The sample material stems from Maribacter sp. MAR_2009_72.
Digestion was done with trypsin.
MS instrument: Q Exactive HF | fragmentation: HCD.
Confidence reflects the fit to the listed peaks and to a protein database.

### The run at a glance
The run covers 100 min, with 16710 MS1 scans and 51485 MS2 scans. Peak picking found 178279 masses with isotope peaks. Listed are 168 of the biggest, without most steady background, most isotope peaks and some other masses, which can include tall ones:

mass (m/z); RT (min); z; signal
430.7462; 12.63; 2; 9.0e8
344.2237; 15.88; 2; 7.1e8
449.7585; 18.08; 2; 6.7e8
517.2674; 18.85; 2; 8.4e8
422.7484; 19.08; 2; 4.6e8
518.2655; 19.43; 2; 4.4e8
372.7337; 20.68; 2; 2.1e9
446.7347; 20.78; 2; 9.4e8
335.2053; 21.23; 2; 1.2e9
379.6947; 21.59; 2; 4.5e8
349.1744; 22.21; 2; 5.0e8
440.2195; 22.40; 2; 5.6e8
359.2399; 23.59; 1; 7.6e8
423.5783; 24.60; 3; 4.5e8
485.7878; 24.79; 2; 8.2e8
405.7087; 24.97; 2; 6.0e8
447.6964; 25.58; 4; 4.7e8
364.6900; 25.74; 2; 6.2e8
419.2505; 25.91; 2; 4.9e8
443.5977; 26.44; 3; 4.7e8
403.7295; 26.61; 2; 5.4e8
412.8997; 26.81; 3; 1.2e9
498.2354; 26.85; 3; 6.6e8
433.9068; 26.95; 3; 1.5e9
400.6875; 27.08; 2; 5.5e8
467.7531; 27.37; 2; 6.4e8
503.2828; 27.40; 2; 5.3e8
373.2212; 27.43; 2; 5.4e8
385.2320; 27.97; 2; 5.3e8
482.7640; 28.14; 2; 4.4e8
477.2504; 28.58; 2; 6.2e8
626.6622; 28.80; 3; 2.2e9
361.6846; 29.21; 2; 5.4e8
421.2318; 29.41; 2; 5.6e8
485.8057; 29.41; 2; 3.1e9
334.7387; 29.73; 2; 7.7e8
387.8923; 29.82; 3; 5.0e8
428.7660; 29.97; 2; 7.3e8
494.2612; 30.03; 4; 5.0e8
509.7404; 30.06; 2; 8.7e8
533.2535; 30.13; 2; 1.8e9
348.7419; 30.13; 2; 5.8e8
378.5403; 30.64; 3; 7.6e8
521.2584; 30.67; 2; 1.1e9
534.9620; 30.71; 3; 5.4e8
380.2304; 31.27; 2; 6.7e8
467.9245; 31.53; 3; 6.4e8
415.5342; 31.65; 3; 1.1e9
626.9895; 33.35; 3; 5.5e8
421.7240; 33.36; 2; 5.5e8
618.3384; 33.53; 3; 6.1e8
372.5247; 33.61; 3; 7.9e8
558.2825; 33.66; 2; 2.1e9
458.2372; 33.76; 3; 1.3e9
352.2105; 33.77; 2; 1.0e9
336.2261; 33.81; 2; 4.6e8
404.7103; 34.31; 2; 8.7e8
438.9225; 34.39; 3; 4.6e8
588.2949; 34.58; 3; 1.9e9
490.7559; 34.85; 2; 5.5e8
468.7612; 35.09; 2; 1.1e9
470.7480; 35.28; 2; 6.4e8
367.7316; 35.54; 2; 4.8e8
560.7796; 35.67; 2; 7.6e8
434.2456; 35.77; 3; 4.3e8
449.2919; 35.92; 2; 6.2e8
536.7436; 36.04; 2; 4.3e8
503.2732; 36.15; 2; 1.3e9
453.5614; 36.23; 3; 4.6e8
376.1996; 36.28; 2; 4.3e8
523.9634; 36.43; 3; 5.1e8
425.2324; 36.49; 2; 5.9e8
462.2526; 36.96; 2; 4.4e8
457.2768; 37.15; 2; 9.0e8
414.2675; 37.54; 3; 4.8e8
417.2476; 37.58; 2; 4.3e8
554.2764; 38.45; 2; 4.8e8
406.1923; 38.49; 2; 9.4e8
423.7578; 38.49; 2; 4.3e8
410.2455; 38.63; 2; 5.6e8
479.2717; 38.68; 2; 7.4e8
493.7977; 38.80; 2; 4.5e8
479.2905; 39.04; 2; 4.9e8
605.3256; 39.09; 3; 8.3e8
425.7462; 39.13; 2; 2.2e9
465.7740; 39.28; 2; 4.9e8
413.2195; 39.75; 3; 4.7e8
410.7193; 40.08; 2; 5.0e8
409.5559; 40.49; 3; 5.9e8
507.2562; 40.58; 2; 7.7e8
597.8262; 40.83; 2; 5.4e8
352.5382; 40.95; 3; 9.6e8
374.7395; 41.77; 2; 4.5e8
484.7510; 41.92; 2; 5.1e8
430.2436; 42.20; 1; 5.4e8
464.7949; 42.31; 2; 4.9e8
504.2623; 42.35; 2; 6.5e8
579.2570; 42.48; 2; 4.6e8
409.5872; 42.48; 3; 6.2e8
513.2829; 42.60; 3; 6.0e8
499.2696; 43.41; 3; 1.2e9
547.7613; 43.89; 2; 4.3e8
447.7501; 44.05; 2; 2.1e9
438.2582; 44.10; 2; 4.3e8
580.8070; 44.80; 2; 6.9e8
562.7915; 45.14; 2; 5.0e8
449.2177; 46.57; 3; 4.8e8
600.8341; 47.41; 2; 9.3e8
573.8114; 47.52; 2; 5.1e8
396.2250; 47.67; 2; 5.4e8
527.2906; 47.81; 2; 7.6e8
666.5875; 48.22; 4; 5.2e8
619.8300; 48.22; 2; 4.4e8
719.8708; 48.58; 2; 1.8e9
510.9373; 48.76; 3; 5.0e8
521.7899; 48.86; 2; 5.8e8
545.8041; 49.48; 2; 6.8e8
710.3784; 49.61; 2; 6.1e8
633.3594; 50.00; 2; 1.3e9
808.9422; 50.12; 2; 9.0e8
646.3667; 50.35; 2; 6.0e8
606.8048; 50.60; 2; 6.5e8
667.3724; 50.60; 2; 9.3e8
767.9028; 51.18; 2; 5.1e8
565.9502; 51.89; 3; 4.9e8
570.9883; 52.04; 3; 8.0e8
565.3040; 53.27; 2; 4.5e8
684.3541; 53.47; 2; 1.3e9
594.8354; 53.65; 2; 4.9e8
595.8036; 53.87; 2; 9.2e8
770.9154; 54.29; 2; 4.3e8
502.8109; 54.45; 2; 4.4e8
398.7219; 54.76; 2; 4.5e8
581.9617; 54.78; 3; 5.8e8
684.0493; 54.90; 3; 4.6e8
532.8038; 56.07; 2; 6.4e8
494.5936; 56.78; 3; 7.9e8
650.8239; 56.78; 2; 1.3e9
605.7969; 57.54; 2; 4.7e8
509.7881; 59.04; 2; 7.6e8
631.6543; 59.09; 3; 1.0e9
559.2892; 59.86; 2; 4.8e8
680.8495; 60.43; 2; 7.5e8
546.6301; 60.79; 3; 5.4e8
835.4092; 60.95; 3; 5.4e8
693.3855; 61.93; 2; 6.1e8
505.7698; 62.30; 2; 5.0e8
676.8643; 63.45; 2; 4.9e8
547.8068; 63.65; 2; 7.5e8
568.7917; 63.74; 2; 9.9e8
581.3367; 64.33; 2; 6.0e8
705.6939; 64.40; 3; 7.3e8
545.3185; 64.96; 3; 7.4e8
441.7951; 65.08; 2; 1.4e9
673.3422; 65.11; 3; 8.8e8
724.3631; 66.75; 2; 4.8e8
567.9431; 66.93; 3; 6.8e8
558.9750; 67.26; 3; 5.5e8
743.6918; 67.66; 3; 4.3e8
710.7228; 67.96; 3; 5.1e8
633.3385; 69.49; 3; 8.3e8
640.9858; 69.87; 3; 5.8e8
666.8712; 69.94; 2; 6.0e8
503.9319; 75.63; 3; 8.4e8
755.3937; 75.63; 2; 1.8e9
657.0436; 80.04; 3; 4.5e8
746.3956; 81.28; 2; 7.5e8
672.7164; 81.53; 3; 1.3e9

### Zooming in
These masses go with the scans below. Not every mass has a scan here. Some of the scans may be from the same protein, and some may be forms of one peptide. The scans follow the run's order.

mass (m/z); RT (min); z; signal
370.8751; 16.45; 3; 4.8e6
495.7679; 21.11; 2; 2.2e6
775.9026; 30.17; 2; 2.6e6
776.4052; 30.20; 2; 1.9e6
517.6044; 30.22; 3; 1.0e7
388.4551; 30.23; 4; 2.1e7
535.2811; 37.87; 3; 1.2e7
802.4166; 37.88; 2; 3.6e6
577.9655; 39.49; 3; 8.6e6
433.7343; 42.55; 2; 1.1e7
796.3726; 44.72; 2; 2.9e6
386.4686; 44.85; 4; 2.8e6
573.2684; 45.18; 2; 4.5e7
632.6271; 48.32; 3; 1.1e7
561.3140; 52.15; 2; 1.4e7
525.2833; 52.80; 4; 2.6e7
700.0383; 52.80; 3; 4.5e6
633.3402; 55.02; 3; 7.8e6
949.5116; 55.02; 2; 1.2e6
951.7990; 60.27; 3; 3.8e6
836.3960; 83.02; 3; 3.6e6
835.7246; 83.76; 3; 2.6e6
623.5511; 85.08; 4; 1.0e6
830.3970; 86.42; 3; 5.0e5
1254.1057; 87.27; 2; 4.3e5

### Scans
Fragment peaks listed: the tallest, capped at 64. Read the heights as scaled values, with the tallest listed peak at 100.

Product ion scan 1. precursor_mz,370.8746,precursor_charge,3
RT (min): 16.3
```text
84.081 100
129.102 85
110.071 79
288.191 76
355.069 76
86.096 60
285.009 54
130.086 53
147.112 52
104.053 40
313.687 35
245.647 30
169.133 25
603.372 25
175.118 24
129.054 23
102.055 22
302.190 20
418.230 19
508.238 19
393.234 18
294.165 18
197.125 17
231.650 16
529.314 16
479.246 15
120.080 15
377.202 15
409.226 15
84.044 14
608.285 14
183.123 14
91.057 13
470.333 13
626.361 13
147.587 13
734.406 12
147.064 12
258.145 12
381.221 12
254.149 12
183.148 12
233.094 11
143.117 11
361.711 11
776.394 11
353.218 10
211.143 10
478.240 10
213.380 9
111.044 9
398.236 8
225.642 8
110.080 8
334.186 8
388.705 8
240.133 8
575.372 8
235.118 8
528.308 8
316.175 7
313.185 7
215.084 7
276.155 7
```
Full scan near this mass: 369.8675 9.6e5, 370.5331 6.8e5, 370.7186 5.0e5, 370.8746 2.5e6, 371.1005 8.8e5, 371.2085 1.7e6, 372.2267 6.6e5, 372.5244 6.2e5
Putative IDs:
1. HRVPIMTEK - 0.99
Peaks accounted for:
| m/z | ion |
|---|---|
| 84.044 | immonium E-H2O |
| 84.081 | immonium K-NH3 |
| 86.096 | immonium L/I |
| 102.055 | immonium E |
| 104.053 | immonium M |
| 110.071 | immonium H |
| 129.102 | y1-H2O+ |
| 130.086 | y1-NH3+ |
| 147.112 | y1+ |
| 147.587 | b2++ |
| 197.125 | b3++ |
| 240.133 | y6+++ |
| 245.647 | b4++ |
| 258.145 | y2-H2O+ |
| 276.155 | y2+ |
| 294.165 | b2+ |
| 302.190 | b5++ |
| 377.202 | y3+ |
| 393.234 | b3+ |
| 409.226 | y7++ |
| 418.230 | b7++ |
| 508.238 | y4+ |
| 575.372 | a5+ |
| 603.372 | b5+ |
| 734.406 | b6+ |

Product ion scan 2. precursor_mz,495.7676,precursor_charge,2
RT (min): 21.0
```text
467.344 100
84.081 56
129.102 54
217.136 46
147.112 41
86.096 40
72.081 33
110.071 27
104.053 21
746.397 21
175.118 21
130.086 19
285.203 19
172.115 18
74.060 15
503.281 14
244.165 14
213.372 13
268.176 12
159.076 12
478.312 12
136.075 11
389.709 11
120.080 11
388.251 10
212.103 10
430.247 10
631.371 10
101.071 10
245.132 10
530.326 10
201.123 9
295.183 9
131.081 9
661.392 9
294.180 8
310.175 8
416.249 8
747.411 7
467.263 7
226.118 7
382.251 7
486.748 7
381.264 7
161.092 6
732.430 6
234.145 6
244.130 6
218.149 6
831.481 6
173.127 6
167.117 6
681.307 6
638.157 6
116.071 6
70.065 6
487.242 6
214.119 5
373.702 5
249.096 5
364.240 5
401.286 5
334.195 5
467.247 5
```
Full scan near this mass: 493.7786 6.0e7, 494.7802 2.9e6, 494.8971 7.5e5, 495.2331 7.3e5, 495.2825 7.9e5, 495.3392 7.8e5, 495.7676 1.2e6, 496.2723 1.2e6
Putative IDs:
1. MLDKN(deam)GIAK - 0.98
Peaks accounted for:
| m/z | ion |
|---|---|
| 84.081 | immonium K-NH3 |
| 86.096 | immonium L/I |
| 104.053 | immonium M |
| 129.102 | y1-H2O+ |
| 130.086 | y1-NH3+ |
| 147.112 | y1+ |
| 201.123 | y2-NH3+ |
| 217.136 | a2+ |
| 218.149 | y2+ |
| 245.132 | b2+ |
| 373.702 | y7++ |
| 388.251 | y4+ |
| 430.247 | y8++ |
| 503.281 | y5+ |
| 631.371 | y6+ |
| 746.397 | y7+ |

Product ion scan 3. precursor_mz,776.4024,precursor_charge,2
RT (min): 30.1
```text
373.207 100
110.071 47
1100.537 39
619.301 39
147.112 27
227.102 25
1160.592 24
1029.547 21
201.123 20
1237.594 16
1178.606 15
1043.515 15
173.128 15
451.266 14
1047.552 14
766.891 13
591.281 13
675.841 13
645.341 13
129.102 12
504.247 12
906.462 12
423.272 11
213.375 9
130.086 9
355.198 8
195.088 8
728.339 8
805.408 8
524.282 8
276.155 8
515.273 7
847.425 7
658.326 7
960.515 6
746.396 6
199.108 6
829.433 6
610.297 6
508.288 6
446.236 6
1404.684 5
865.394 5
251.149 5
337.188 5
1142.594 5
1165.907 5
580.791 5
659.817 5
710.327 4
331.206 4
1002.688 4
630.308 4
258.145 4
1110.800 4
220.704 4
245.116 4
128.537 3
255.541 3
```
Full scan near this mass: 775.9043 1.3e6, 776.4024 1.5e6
Putative IDs:
1. SLLHGHTTLSMPEK via the M+1 peak - 0.99
Peaks accounted for:
| m/z | ion |
|---|---|
| 110.071 | immonium H |
| 129.102 | y1-H2O+ |
| 130.086 | y1-NH3+ |
| 147.112 | y1+ |
| 173.128 | a2+ |
| 195.088 | int. HG |
| 199.108 | int. PE-CO |
| 201.123 | b2+ |
| 227.102 | int. PE |
| 251.149 | int. LH |
| 258.145 | y2-H2O+ |
| 276.155 | y2+ |
| 355.198 | y3-H2O+ |
| 373.207 | y3+ |
| 423.272 | a4+ |
| 451.266 | b4+ |
| 504.247 | y4+ |
| 508.288 | b5+ |
| 515.273 | b10-H2O++ |
| 524.282 | b10++ |
| 580.791 | b11-H2O++ |
| 591.281 | y5+ |
| 610.297 | y11-H2O++ |
| 619.301 | y11++ |
| 645.341 | b6+ |
| 675.841 | y12++ |
| 746.396 | b7+ |
| 766.891 | precursor-H2O++ |
| 805.408 | y7+ |
| 829.433 | b8-H2O+ |
| 906.462 | y8+ |
| 960.515 | b9+ |
| 1029.547 | b10-H2O+ |
| 1043.515 | y9+ |
| 1047.552 | b10+ |
| 1100.537 | y10+ |
| 1160.592 | b11-H2O+ |
| 1178.606 | b11+ |
| 1237.594 | y11+ |
| 1404.684 | b13+ |

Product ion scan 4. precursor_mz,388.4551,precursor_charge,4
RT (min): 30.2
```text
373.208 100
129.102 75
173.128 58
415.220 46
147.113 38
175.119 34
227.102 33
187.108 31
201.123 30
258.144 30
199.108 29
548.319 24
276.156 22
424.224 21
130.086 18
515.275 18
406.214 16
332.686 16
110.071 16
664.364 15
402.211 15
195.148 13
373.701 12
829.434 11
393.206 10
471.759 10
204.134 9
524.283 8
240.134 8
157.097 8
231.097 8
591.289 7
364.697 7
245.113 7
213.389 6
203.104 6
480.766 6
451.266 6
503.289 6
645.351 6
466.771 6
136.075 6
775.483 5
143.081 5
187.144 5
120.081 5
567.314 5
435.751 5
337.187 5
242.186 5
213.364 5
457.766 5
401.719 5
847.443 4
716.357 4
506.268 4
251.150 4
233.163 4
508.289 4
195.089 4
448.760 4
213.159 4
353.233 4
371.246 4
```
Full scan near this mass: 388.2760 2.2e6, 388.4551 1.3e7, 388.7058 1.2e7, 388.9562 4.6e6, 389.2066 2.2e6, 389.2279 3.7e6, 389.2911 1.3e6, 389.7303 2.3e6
Putative IDs:
1. SLLHGHTTLSMPEK - 0.99
Peaks accounted for:
| m/z | ion |
|---|---|
| 110.071 | immonium H |
| 129.102 | y1-H2O+ |
| 130.086 | y1-NH3+ |
| 147.113 | y1+ |
| 173.128 | a2+ |
| 187.108 | y3++ |
| 195.089 | int. HG |
| 199.108 | int. PE-CO |
| 201.123 | b2+ |
| 203.104 | int. TT |
| 227.102 | int. PE |
| 251.150 | int. LH |
| 258.144 | y2-H2O+ |
| 276.156 | y2+ |
| 364.697 | b7-H2O++ |
| 373.208 | y3+ |
| 373.701 | b7++ |
| 415.220 | b8-H2O++ |
| 424.224 | b8++ |
| 451.266 | b4+ |
| 471.759 | b9-H2O++ |
| 480.766 | b9++ |
| 508.289 | b5+ |
| 515.275 | b10-H2O++ |
| 524.283 | b10++ |
| 645.351 | b6+ |
| 829.434 | b8-H2O+ |
| 847.443 | b8+ |

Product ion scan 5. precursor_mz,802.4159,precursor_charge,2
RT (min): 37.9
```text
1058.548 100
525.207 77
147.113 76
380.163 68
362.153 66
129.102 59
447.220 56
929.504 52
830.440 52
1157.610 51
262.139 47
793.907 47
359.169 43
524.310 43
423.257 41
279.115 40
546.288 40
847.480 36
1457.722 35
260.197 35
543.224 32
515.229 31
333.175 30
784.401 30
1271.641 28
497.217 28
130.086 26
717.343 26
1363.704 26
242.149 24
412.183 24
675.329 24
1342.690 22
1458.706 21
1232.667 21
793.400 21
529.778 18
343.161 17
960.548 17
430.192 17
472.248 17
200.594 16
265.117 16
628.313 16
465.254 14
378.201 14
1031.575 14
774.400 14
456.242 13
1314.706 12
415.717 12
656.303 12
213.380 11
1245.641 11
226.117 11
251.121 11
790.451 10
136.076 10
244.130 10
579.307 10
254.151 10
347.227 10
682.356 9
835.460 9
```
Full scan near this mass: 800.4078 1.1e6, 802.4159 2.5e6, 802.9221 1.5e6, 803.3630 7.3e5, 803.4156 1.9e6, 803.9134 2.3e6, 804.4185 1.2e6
Putative IDs:
1. RSDITGSIVEVNADK - 0.99
Peaks accounted for:
| m/z | ion |
|---|---|
| 129.102 | y1-H2O+ |
| 130.086 | y1-NH3+ |
| 147.113 | y1+ |
| 244.130 | y2-H2O+ |
| 262.139 | y2+ |
| 333.175 | y3+ |
| 343.161 | int. EVN |
| 359.169 | b3+ |
| 415.717 | b8++ |
| 430.192 | y4-NH3+ |
| 447.220 | y4+ |
| 456.242 | b9-H2O++ |
| 465.254 | b9++ |
| 472.248 | b4+ |
| 529.778 | b10++ |
| 546.288 | y5+ |
| 579.307 | b11++ |
| 675.329 | y6+ |
| 717.343 | b7+ |
| 774.400 | y7+ |
| 793.400 | precursor-H2O++ |
| 793.907 | precursor-NH3++ |
| 830.440 | b8+ |
| 929.504 | b9+ |
| 1058.548 | b10+ |
| 1157.610 | b11+ |
| 1271.641 | b12+ |
| 1314.706 | a13+ |
| 1342.690 | b13+ |
| 1457.722 | b14+ |

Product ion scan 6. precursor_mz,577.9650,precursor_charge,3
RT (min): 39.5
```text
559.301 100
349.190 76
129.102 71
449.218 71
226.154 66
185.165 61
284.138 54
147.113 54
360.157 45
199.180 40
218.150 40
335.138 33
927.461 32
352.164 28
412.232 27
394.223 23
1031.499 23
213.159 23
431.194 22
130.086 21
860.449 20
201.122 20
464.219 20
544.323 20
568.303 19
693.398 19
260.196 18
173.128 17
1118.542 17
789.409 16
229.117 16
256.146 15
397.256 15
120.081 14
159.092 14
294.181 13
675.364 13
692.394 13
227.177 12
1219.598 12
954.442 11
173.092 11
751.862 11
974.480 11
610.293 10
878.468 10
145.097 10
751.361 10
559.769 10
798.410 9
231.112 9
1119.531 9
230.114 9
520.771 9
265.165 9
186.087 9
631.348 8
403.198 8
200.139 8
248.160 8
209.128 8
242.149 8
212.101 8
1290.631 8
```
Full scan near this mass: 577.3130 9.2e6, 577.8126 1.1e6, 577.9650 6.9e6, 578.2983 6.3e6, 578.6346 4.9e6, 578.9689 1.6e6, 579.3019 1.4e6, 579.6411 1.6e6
Putative IDs:
1. VLQTATSGNANMFHLK - 0.99
Peaks accounted for:
| m/z | ion |
|---|---|
| 120.081 | immonium F |
| 129.102 | y1-H2O+ |
| 130.086 | y1-NH3+ |
| 147.113 | y1+ |
| 185.165 | a2+ |
| 213.159 | b2+ |
| 260.196 | y2+ |
| 397.256 | y3+ |
| 544.323 | y4+ |
| 559.769 | y10++ |
| 610.293 | y11++ |
| 675.364 | y5+ |
| 751.361 | y14-H2O++ |
| 751.862 | y14-NH3++ |
| 789.409 | y6+ |
| 860.449 | y7+ |
| 974.480 | y8+ |
| 1031.499 | y9+ |
| 1118.542 | y10+ |
| 1219.598 | y11+ |
| 1290.631 | y12+ |

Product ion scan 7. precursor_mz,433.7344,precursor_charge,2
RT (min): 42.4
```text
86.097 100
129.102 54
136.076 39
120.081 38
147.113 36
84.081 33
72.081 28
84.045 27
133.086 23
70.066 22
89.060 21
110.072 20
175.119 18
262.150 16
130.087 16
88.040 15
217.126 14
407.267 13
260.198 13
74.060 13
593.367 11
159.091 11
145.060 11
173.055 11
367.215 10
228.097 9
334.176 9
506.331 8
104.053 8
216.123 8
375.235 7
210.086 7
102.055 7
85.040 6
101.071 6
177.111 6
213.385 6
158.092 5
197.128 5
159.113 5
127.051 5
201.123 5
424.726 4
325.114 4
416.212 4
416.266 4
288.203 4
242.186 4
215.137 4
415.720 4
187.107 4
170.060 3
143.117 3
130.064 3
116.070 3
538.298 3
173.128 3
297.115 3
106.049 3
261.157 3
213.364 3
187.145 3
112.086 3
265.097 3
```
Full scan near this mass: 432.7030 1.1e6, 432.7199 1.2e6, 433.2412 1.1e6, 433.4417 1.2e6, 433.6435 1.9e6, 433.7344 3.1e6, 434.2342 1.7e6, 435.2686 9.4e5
Putative IDs:
1. DGTSVFLK - 0.90
Peaks accounted for:
| m/z | ion |
|---|---|
| 72.081 | immonium V |
| 74.060 | immonium T |
| 84.081 | immonium K-NH3 |
| 86.097 | immonium L/I |
| 88.040 | a1+ |
| 120.081 | immonium F |
| 129.102 | y1-H2O+ |
| 130.087 | y1-NH3+ |
| 145.060 | a2+ |
| 147.113 | y1+ |
| 173.055 | b2+ |
| 242.186 | y2-H2O+ |
| 260.198 | y2+ |
| 334.176 | int. SVF |
| 367.215 | y7-H2O++ |
| 407.267 | y3+ |
| 424.726 | precursor-H2O++ |
| 506.331 | y4+ |
| 593.367 | y5+ |

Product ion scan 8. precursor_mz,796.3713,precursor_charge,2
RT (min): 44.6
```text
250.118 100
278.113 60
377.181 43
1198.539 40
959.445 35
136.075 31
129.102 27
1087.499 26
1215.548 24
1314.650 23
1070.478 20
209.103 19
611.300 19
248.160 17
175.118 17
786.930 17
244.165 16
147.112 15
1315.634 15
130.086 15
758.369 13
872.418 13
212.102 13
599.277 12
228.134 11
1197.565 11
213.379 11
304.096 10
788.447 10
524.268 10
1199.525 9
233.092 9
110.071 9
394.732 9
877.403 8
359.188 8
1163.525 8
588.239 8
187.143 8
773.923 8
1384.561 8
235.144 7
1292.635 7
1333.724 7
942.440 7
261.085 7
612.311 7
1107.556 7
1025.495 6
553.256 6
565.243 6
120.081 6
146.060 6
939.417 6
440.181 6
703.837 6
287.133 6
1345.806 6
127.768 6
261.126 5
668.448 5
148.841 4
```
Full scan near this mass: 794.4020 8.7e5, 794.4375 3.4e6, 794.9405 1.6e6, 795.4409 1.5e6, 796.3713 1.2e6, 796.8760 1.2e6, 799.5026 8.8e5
Putative IDs:
1. NYVQQSNFSFETK - 0.99
Peaks accounted for:
| m/z | ion |
|---|---|
| 120.081 | immonium F |
| 129.102 | y1-H2O+ |
| 130.086 | y1-NH3+ |
| 136.075 | immonium Y |
| 147.112 | y1+ |
| 228.134 | int. VQ |
| 248.160 | y2+ |
| 250.118 | a2+ |
| 261.085 | b2-NH3+ |
| 278.113 | b2+ |
| 359.188 | y3-H2O+ |
| 377.181 | b3+ |
| 524.268 | y4+ |
| 599.277 | y10-H2O++ |
| 611.300 | y5+ |
| 758.369 | y6+ |
| 872.418 | y7+ |
| 959.445 | y8+ |
| 1070.478 | y9-NH3+ |
| 1087.499 | y9+ |
| 1197.565 | y10-H2O+ |
| 1215.548 | b10+ |

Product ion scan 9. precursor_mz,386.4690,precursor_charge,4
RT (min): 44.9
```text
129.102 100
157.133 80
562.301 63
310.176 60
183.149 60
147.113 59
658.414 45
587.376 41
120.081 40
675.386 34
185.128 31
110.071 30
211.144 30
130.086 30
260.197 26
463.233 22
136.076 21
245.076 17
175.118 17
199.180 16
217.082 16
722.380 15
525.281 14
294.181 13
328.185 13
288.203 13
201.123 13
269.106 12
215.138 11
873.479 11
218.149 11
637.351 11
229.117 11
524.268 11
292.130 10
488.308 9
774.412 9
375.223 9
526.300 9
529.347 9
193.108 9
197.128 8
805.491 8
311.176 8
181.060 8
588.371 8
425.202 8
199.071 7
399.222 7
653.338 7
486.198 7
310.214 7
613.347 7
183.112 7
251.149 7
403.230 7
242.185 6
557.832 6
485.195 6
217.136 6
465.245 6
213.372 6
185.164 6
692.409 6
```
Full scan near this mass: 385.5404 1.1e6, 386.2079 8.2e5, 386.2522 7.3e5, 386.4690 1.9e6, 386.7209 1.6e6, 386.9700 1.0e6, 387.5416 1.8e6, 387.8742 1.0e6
Putative IDs:
1. AIDELKVHIVDYK - 0.99
Peaks accounted for:
| m/z | ion |
|---|---|
| 110.071 | immonium H |
| 129.102 | y1-H2O+ |
| 130.086 | y1-NH3+ |
| 136.076 | immonium Y |
| 147.113 | y1+ |
| 157.133 | a2+ |
| 185.128 | b2+ |
| 310.176 | y2+ |
| 328.185 | int. IVD |
| 425.202 | y3+ |
| 465.245 | int. HIVD |
| 524.268 | y4+ |
| 557.832 | y9++ |
| 613.347 | y10-H2O++ |
| 637.351 | y5+ |
| 774.412 | y6+ |
| 873.479 | y7+ |

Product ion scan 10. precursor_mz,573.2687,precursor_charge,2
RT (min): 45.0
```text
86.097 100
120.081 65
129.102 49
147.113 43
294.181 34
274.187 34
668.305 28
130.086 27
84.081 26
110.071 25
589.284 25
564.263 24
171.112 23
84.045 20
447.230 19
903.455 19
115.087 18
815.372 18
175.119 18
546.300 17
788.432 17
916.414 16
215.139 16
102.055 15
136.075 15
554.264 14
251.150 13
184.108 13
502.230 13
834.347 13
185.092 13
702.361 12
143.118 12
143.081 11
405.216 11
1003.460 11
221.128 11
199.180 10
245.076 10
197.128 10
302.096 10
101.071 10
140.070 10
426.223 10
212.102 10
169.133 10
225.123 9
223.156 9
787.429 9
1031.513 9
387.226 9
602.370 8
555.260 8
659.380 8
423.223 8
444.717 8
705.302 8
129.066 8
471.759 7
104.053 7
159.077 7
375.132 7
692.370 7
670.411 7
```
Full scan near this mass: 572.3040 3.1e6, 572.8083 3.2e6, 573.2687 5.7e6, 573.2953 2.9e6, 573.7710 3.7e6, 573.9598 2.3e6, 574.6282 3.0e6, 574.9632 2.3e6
Putative IDs:
1. QTTFNMEFK - 0.99
Peaks accounted for:
| m/z | ion |
|---|---|
| 84.045 | immonium E-H2O |
| 84.081 | immonium K-NH3 |
| 101.071 | a1+ |
| 102.055 | immonium E |
| 104.053 | immonium M |
| 120.081 | immonium F |
| 129.102 | y1-H2O+ |
| 130.086 | y1-NH3+ |
| 147.113 | y1+ |
| 212.102 | b2-H2O+ |
| 294.181 | y2+ |
| 375.132 | int. NME |
| 405.216 | y3-H2O+ |
| 423.223 | y3+ |
| 554.264 | y4+ |
| 564.263 | precursor-H2O++ |
| 668.305 | y5+ |
| 705.302 | b6-H2O+ |
| 815.372 | y6+ |
| 834.347 | b7-H2O+ |
| 916.414 | y7+ |

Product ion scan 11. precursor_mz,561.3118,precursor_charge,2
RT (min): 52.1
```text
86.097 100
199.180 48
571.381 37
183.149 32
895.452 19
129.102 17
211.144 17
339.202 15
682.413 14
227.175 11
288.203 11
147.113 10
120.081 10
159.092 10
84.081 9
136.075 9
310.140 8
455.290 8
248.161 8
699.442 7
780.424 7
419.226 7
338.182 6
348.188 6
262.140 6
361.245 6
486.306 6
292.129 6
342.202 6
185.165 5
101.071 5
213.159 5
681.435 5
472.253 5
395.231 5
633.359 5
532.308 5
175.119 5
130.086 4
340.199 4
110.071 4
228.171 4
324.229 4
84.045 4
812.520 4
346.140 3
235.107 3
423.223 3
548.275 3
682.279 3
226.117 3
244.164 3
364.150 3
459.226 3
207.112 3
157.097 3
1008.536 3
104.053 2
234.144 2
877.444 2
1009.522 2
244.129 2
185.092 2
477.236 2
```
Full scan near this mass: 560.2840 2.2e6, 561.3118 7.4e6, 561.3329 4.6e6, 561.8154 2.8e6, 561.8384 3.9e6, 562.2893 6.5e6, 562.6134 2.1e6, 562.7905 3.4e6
Putative IDs:
1. IIDFTLANSK - 0.99
Peaks accounted for:
| m/z | ion |
|---|---|
| 84.081 | immonium K-NH3 |
| 86.097 | immonium L/I |
| 120.081 | immonium F |
| 129.102 | y1-H2O+ |
| 130.086 | y1-NH3+ |
| 147.113 | y1+ |
| 199.180 | a2+ |
| 227.175 | b2+ |
| 234.144 | y2+ |
| 342.202 | b3+ |
| 346.140 | int. DFT-H2O |
| 348.188 | y3+ |
| 364.150 | int. DFT |
| 419.226 | y4+ |
| 477.236 | int. IDFT |
| 532.308 | y5+ |
| 633.359 | y6+ |
| 780.424 | y7+ |
| 877.444 | y8-H2O+ |
| 895.452 | y8+ |
| 1008.536 | y9+ |

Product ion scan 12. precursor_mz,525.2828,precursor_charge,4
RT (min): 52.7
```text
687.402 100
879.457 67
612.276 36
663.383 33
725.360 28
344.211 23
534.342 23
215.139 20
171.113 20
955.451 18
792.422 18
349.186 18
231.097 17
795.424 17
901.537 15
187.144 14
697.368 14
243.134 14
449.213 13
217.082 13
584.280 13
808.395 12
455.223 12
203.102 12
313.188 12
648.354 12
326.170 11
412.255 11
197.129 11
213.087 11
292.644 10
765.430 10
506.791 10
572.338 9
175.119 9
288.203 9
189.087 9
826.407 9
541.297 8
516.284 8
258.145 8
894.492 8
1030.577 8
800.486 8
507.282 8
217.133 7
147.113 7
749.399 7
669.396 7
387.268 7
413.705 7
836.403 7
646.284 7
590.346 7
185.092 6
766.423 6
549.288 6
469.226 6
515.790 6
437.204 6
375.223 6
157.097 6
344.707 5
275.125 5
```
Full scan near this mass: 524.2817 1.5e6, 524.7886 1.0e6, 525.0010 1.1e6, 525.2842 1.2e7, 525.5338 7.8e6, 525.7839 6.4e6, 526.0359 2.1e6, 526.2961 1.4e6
Putative IDs:
1. YREYLTELETIPSKVEK - 0.99
Peaks accounted for:
| m/z | ion |
|---|---|
| 147.113 | y1+ |
| 258.145 | y2-H2O+ |
| 313.188 | int. PSK |
| 375.223 | y3+ |
| 412.255 | int. PSKV |
| 413.705 | b6++ |
| 449.213 | b3+ |
| 469.226 | b7-H2O++ |
| 506.791 | y9-H2O++ |
| 507.282 | y9-NH3++ |
| 515.790 | y9++ |
| 541.297 | int. PSKVE |
| 572.338 | y10++ |
| 584.280 | a4+ |
| 590.346 | y5+ |
| 612.276 | b4+ |
| 669.396 | y6-H2O+ |
| 687.402 | y6+ |
| 697.368 | a5+ |
| 725.360 | b5+ |
| 800.486 | y7+ |
| 808.395 | b6-H2O+ |
| 826.407 | b6+ |
| 901.537 | y8+ |
| 955.451 | b7+ |
| 1030.577 | y9+ |
Another precursor seems to contribute: GLSEEFVLR [z=2] - b2+ 171.113, y1+ 175.119, y2+ 288.203, y3+ 387.268, y4+ 534.342, y5+ 663.383, y6+ 792.422, y7+ 879.457

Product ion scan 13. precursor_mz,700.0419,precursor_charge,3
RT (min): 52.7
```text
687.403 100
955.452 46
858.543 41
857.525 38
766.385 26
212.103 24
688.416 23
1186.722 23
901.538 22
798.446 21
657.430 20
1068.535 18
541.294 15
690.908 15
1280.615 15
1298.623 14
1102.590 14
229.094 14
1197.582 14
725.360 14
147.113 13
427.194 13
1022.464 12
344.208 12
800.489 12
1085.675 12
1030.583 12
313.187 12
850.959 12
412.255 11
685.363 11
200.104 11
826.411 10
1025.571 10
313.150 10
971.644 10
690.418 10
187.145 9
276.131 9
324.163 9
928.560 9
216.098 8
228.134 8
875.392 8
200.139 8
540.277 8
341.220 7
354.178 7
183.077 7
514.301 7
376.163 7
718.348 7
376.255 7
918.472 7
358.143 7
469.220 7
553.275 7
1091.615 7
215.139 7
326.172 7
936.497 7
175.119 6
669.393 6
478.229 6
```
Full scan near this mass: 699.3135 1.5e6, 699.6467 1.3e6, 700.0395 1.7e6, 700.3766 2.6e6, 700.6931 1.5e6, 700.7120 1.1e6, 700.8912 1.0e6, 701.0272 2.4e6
Same neutral mass as scan 12, at another charge and at about the same time. Shared peaks include scan 12's b5+, b6+, b7+, y1+, y6+, y7+, y8+ and y9+.
Putative IDs:
1. YREYLTELETIPSKVEK - 0.99
Peaks accounted for:
| m/z | ion |
|---|---|
| 147.113 | y1+ |
| 313.187 | int. PSK |
| 344.208 | y6++ |
| 354.178 | b5-H2O++ |
| 412.255 | int. PSKV |
| 469.220 | b7-H2O++ |
| 478.229 | b7++ |
| 669.393 | y6-H2O+ |
| 687.403 | y6+ |
| 725.360 | b5+ |
| 800.489 | y7+ |
| 826.411 | b6+ |
| 901.538 | y8+ |
| 955.452 | b7+ |
| 1030.583 | y9+ |
| 1068.535 | b8+ |
| 1197.582 | b9+ |
| 1280.615 | b10-H2O+ |
| 1298.623 | b10+ |
Another precursor seems to contribute: AGFVNIIGNPNVGK [z=2] - y5+ 514.301, y7+ 685.363, y8+ 798.446, y10+ 1025.571

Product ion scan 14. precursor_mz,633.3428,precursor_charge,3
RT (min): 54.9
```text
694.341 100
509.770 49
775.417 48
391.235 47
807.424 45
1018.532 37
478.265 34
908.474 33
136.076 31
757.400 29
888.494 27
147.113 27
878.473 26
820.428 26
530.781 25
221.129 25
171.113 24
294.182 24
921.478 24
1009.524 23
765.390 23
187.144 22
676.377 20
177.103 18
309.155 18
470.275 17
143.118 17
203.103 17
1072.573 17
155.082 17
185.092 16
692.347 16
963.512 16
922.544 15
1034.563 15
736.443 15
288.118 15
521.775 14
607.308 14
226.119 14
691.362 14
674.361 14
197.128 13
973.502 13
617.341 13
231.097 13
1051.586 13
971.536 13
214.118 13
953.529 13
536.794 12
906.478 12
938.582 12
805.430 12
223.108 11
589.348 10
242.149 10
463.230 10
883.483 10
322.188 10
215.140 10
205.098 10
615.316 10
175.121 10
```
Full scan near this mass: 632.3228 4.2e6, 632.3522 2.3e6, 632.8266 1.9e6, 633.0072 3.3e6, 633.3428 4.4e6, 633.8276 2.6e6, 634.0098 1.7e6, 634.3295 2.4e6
Putative IDs:
1. KGNVAFGTLTTISESPFK via the M+1 peak - 0.99
Peaks accounted for:
| m/z | ion |
|---|---|
| 143.118 | int. VA-CO |
| 147.113 | y1+ |
| 171.113 | int. VA |
| 177.103 | int. FG-CO |
| 185.092 | int. SP |
| 187.144 | int. TL-CO |
| 197.128 | int. TL-H2O |
| 203.103 | int. TT |
| 205.098 | int. FG |
| 214.118 | int. NV |
| 215.140 | int. TL |
| 294.182 | y2+ |
| 391.235 | y3+ |
| 470.275 | b5+ |
| 478.265 | y4+ |
| 536.794 | b11-H2O++ |
| 589.348 | a6+ |
| 607.308 | y5+ |
| 617.341 | b6+ |
| 674.361 | b7+ |
| 694.341 | y6+ |
| 757.400 | b8-H2O+ |
| 775.417 | b8+ |
| 807.424 | y7+ |
| 888.494 | b9+ |
| 908.474 | y8+ |
| 971.536 | b10-H2O+ |
| 1009.524 | y9+ |
| 1072.573 | b11-H2O+ |

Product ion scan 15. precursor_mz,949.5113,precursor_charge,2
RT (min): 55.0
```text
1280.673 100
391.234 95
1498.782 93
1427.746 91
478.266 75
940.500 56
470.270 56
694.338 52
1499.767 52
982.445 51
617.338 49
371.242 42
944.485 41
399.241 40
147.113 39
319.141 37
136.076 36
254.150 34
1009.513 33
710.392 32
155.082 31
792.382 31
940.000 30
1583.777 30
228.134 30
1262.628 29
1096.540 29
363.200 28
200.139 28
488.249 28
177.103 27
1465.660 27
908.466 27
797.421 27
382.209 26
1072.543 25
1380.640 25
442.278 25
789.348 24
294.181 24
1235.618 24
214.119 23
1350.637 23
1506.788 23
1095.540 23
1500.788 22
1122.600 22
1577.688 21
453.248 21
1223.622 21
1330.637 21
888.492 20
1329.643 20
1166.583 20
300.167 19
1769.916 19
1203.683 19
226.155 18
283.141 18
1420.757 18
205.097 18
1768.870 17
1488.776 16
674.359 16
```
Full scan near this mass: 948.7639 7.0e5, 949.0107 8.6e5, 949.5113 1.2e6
Putative IDs:
1. KGNVAFGTLTTISESPFK via the M+1 peak - 0.99
Peaks accounted for:
| m/z | ion |
|---|---|
| 147.113 | y1+ |
| 177.103 | int. FG-CO |
| 205.097 | int. FG |
| 214.119 | int. NV |
| 283.141 | b3-NH3+ |
| 294.181 | y2+ |
| 300.167 | b3+ |
| 371.242 | a4+ |
| 382.209 | b4-NH3+ |
| 391.234 | y3+ |
| 399.241 | b4+ |
| 442.278 | a5+ |
| 453.248 | b5-NH3+ |
| 470.270 | b5+ |
| 478.266 | y4+ |
| 617.338 | b6+ |
| 674.359 | b7+ |
| 694.338 | y6+ |
| 710.392 | b14++ |
| 888.492 | b9+ |
| 908.466 | y8+ |
| 940.000 | precursor-H2O++ |
| 940.500 | precursor-NH3++ |
| 1009.513 | y9+ |
| 1122.600 | y10+ |
| 1203.683 | b12+ |
| 1280.673 | y12+ |
| 1427.746 | y13+ |
| 1488.776 | b15-H2O+ |
| 1498.782 | y14+ |
| 1506.788 | b15+ |

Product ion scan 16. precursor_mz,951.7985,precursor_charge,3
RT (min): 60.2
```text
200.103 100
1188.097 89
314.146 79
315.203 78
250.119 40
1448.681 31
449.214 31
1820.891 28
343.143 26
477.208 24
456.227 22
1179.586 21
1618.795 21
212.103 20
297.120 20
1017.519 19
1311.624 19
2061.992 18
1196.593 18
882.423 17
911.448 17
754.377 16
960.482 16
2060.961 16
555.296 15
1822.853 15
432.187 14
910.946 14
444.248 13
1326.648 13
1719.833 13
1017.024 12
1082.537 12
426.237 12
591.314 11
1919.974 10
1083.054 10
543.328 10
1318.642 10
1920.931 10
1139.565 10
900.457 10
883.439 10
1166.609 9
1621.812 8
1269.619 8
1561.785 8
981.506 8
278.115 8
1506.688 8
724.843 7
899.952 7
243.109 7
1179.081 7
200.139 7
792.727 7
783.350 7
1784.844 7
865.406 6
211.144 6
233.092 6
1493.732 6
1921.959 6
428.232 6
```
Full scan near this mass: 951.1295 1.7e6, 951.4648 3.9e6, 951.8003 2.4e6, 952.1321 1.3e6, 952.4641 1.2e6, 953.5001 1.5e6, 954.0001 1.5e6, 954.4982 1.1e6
Putative IDs: unknown

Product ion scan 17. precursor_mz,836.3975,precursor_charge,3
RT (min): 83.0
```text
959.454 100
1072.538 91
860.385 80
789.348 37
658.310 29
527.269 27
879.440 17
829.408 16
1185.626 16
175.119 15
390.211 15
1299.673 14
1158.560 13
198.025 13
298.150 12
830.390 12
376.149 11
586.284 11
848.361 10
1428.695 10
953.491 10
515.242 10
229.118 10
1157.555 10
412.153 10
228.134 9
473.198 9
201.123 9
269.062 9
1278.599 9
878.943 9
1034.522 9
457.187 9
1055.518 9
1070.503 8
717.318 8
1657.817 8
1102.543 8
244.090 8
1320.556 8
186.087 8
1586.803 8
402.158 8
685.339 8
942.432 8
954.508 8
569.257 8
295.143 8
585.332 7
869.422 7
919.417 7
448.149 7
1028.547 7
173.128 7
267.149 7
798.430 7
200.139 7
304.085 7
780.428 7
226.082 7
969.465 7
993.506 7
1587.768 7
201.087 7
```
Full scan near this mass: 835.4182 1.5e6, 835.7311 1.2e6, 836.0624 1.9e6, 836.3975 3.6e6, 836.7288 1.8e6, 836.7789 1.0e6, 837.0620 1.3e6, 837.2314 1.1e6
Putative IDs:
1. GMGGAM(ox)DLVASAENIIVAMMHTNR via the M+2 peak - 0.70
2. GM(ox)GGAMDLVASAENIIVAMMHTNR via the M+2 peak - 0.30
Fragments explained for the first candidate:
| m/z | ion |
|---|---|
| 175.119 | y1+ |
| 186.087 | int. GGA |
| 200.139 | int. NI-CO |
| 201.087 | int. AE |
| 201.123 | int. DL-CO |
| 228.134 | int. NI |
| 229.118 | int. DL |
| 390.211 | y3+ |
| 457.187 | b6-CH4SO+ |
| 527.269 | y4+ |
| 658.310 | y5+ |
| 789.348 | y6+ |
| 829.408 | y15++ |
| 848.361 | b9+ |
| 860.385 | y7+ |
| 878.943 | y16++ |
| 879.440 | y16++ isotope |
| 942.432 | y8-NH3+ |
| 959.454 | y8+ |
| 1055.518 | y9-NH3+ |
| 1072.538 | y9+ |
| 1185.626 | y10+ |
| 1299.673 | y11+ |
| 1320.556 | b14+ |
| 1428.695 | y12+ |
| 1657.817 | y15+ |

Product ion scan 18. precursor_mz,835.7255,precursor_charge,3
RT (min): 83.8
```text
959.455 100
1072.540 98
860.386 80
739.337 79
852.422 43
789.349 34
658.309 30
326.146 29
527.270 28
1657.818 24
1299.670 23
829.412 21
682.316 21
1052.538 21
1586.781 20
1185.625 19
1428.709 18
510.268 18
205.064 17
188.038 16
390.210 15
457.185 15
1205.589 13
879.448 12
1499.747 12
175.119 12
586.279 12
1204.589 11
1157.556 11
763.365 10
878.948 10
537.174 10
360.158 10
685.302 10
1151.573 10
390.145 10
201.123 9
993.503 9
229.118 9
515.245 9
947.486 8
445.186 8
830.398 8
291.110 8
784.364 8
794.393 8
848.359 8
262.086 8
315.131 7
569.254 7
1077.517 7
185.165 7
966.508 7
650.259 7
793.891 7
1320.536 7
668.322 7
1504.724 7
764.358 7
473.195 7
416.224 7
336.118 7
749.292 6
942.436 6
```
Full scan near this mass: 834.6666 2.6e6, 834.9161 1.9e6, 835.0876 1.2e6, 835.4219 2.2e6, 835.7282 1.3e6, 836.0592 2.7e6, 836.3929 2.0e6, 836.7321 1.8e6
Putative IDs:
1. GM(ox)GGAMDLVASAENIIVAMMHTNR - 0.99
Peaks accounted for:
| m/z | ion |
|---|---|
| 175.119 | y1+ |
| 201.123 | int. DL-CO |
| 205.064 | b2+ |
| 229.118 | int. DL |
| 262.086 | b3+ |
| 315.131 | int. AEN |
| 326.146 | b5-CH4SO+ |
| 360.158 | int. MDL |
| 390.145 | b5+ |
| 390.210 | y3+ |
| 457.185 | b6-CH4SO+ |
| 527.270 | y4+ |
| 658.309 | y5+ |
| 685.302 | b8-CH4SO+ |
| 749.292 | b8+ |
| 784.364 | b9-CH4SO+ |
| 789.349 | y6+ |
| 793.891 | y14++ |
| 794.393 | y14++ isotope |
| 829.412 | y15++ |
| 848.359 | b9+ |
| 860.386 | y7+ |
| 878.948 | y16++ |
| 879.448 | y16++ isotope |
| 942.436 | y8-NH3+ |
| 959.455 | y8+ |
| 1072.540 | y9+ |
| 1185.625 | y10+ |
| 1299.670 | y11+ |
| 1428.709 | y12+ |
| 1499.747 | y13+ |
| 1586.781 | y14+ |
| 1657.818 | y15+ |

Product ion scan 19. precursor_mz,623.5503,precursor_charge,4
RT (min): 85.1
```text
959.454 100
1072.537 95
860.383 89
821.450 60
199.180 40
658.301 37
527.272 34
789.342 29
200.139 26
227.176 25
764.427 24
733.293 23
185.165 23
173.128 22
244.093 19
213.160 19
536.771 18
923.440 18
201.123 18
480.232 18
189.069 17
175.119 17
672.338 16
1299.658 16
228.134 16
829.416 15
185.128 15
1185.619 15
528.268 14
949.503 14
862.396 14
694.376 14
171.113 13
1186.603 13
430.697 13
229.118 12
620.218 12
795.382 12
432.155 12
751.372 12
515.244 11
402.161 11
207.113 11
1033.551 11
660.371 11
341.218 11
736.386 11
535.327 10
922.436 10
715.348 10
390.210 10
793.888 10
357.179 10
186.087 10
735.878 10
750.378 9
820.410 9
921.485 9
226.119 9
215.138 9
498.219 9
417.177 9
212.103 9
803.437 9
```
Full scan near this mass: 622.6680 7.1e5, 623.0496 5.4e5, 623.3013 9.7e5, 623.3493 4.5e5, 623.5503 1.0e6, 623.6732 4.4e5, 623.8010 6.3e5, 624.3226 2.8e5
Putative IDs:
1. GMGGAMDLVASAENIIVAMMHTNR via the M+2 peak - 0.99
Peaks accounted for:
| m/z | ion |
|---|---|
| 171.113 | int. VA |
| 175.119 | y1+ |
| 185.165 | int. LV-CO |
| 186.087 | int. GGA |
| 189.069 | b2+ |
| 199.180 | int. II-CO |
| 200.139 | int. NI-CO |
| 201.123 | int. DL-CO |
| 213.160 | int. LV |
| 227.176 | int. II |
| 228.134 | int. NI |
| 229.118 | int. DL |
| 244.093 | int. EN |
| 341.218 | int. NII |
| 357.179 | int. ENI |
| 390.210 | y3+ |
| 402.161 | int. SAEN |
| 430.697 | y7++ |
| 480.232 | y8++ |
| 527.272 | y4+ |
| 528.268 | y9-NH3++ |
| 536.771 | y9++ |
| 620.218 | b7+ |
| 658.301 | y5+ |
| 733.293 | b8+ |
| 750.378 | y13++ |
| 789.342 | y6+ |
| 793.888 | y14++ |
| 820.410 | y15-H2O++ |
| 829.416 | y15++ |
| 860.383 | y7+ |
| 959.454 | y8+ |
| 1072.537 | y9+ |
| 1185.619 | y10+ |
| 1299.658 | y11+ |

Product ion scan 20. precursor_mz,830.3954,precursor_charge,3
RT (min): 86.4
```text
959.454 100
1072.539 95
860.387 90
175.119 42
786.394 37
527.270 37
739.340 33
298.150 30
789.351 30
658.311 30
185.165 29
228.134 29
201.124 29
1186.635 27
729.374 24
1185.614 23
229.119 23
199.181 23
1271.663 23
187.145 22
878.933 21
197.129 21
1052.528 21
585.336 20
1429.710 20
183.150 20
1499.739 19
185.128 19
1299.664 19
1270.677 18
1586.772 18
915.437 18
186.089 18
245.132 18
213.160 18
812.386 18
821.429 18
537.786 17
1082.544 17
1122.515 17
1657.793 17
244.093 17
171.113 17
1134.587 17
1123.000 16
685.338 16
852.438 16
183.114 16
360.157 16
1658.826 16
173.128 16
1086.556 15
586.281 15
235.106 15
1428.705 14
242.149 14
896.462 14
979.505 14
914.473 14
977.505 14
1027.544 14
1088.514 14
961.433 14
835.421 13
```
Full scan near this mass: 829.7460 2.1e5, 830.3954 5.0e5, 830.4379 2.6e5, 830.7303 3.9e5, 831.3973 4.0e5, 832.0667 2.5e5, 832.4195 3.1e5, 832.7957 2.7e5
Compared with scan 18, this peptide measures about 15.99 Da lighter. The peaks in common include scan 18's y9+, y10+, y11+, y12+, y13+, y14+, y15+ and y16++.
Putative IDs:
1. GMGGAMDLVASAENIIVAMMHTNR - 0.99
Peaks accounted for:
| m/z | ion |
|---|---|
| 175.119 | y1+ |
| 186.089 | int. GGA |
| 360.157 | int. MDL |
| 527.270 | y4+ |
| 658.311 | y5+ |
| 789.351 | y6+ |
| 860.387 | y7+ |
| 878.933 | y16++ |
| 959.454 | y8+ |
| 1072.539 | y9+ |
| 1185.614 | y10+ |
| 1299.664 | y11+ |
| 1428.705 | y12+ |
| 1429.710 | y12+ isotope |
| 1499.739 | y13+ |
| 1586.772 | y14+ |
| 1657.793 | y15+ |

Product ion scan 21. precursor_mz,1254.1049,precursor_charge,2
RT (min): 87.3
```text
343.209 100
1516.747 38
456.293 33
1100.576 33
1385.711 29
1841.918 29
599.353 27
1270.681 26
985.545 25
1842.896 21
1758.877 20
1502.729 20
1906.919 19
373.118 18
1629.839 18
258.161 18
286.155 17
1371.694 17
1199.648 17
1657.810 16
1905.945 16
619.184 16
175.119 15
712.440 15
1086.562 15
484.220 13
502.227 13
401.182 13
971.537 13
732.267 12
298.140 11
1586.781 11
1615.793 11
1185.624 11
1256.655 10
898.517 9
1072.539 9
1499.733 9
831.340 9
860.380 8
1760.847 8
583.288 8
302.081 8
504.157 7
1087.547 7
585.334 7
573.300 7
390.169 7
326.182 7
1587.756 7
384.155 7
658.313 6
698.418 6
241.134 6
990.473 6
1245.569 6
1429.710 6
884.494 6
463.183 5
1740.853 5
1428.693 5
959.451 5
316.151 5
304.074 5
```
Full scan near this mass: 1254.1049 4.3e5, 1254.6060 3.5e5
Putative IDs:
1. GM(ox)GGAMDLVASAENIIVAMMHTNR via the M+2 peak - 0.60
2. GMGGAM(ox)DLVASAENIIVAMMHTNR via the M+2 peak - 0.30
Fragments explained for the first candidate:
| m/z | ion |
|---|---|
| 175.119 | y1+ |
| 658.313 | y5+ |
| 860.380 | y7+ |
| 959.451 | y8+ |
| 1072.539 | y9+ |
| 1185.624 | y10+ |
| 1428.693 | y12+ |
| 1499.733 | y13+ |
| 1586.781 | y14+ |
| 1657.810 | y15+ |

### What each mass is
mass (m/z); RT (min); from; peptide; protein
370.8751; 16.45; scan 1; HRVPIMTEK; -
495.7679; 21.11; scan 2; MLDKN(deam)GIAK; 3-oxoacid CoA-transferase subunit B (A0A1H4LAF2)
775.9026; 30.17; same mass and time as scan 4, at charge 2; SLLHGHTTLSMPEK; -
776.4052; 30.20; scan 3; SLLHGHTTLSMPEK via the M+1 peak; -
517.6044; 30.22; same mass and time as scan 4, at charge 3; SLLHGHTTLSMPEK; -
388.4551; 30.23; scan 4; SLLHGHTTLSMPEK; -
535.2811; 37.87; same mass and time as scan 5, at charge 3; RSDITGSIVEVNADK; -
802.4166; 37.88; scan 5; RSDITGSIVEVNADK; -
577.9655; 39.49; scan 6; VLQTATSGNANMFHLK; -
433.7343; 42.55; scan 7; DGTSVFLK; -
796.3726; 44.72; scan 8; NYVQQSNFSFETK; -
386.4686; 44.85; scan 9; AIDELKVHIVDYK; -
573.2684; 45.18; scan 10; QTTFNMEFK; -
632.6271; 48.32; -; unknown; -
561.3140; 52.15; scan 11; IIDFTLANSK; -
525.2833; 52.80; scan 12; YREYLTELETIPSKVEK; -
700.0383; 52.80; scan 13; YREYLTELETIPSKVEK; -
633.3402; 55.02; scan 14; KGNVAFGTLTTISESPFK via the M+1 peak; -
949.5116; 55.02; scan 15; KGNVAFGTLTTISESPFK via the M+1 peak; -
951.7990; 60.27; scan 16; unknown; -
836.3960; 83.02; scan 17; GMGGAM(ox)DLVASAENIIVAMMHTNR via the M+2 peak (site uncertain); 3-oxoacid CoA-transferase subunit B (A0A1H4LAF2)
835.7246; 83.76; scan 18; GM(ox)GGAMDLVASAENIIVAMMHTNR; 3-oxoacid CoA-transferase subunit B (A0A1H4LAF2)
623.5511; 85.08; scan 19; GMGGAMDLVASAENIIVAMMHTNR via the M+2 peak; 3-oxoacid CoA-transferase subunit B (A0A1H4LAF2)
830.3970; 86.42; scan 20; GMGGAMDLVASAENIIVAMMHTNR; 3-oxoacid CoA-transferase subunit B (A0A1H4LAF2)
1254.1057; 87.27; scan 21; GM(ox)GGAMDLVASAENIIVAMMHTNR via the M+2 peak (site uncertain); 3-oxoacid CoA-transferase subunit B (A0A1H4LAF2)

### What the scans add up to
- Scans 2, 17, 18, 19, 20 and 21: 2 peptides of 3-oxoacid CoA-transferase subunit B (SAMN05192540_1244, A0A1H4LAF2, Maribacter dokdonensis). These scans cover residues 1-9 and 124-147 of its 217 residues.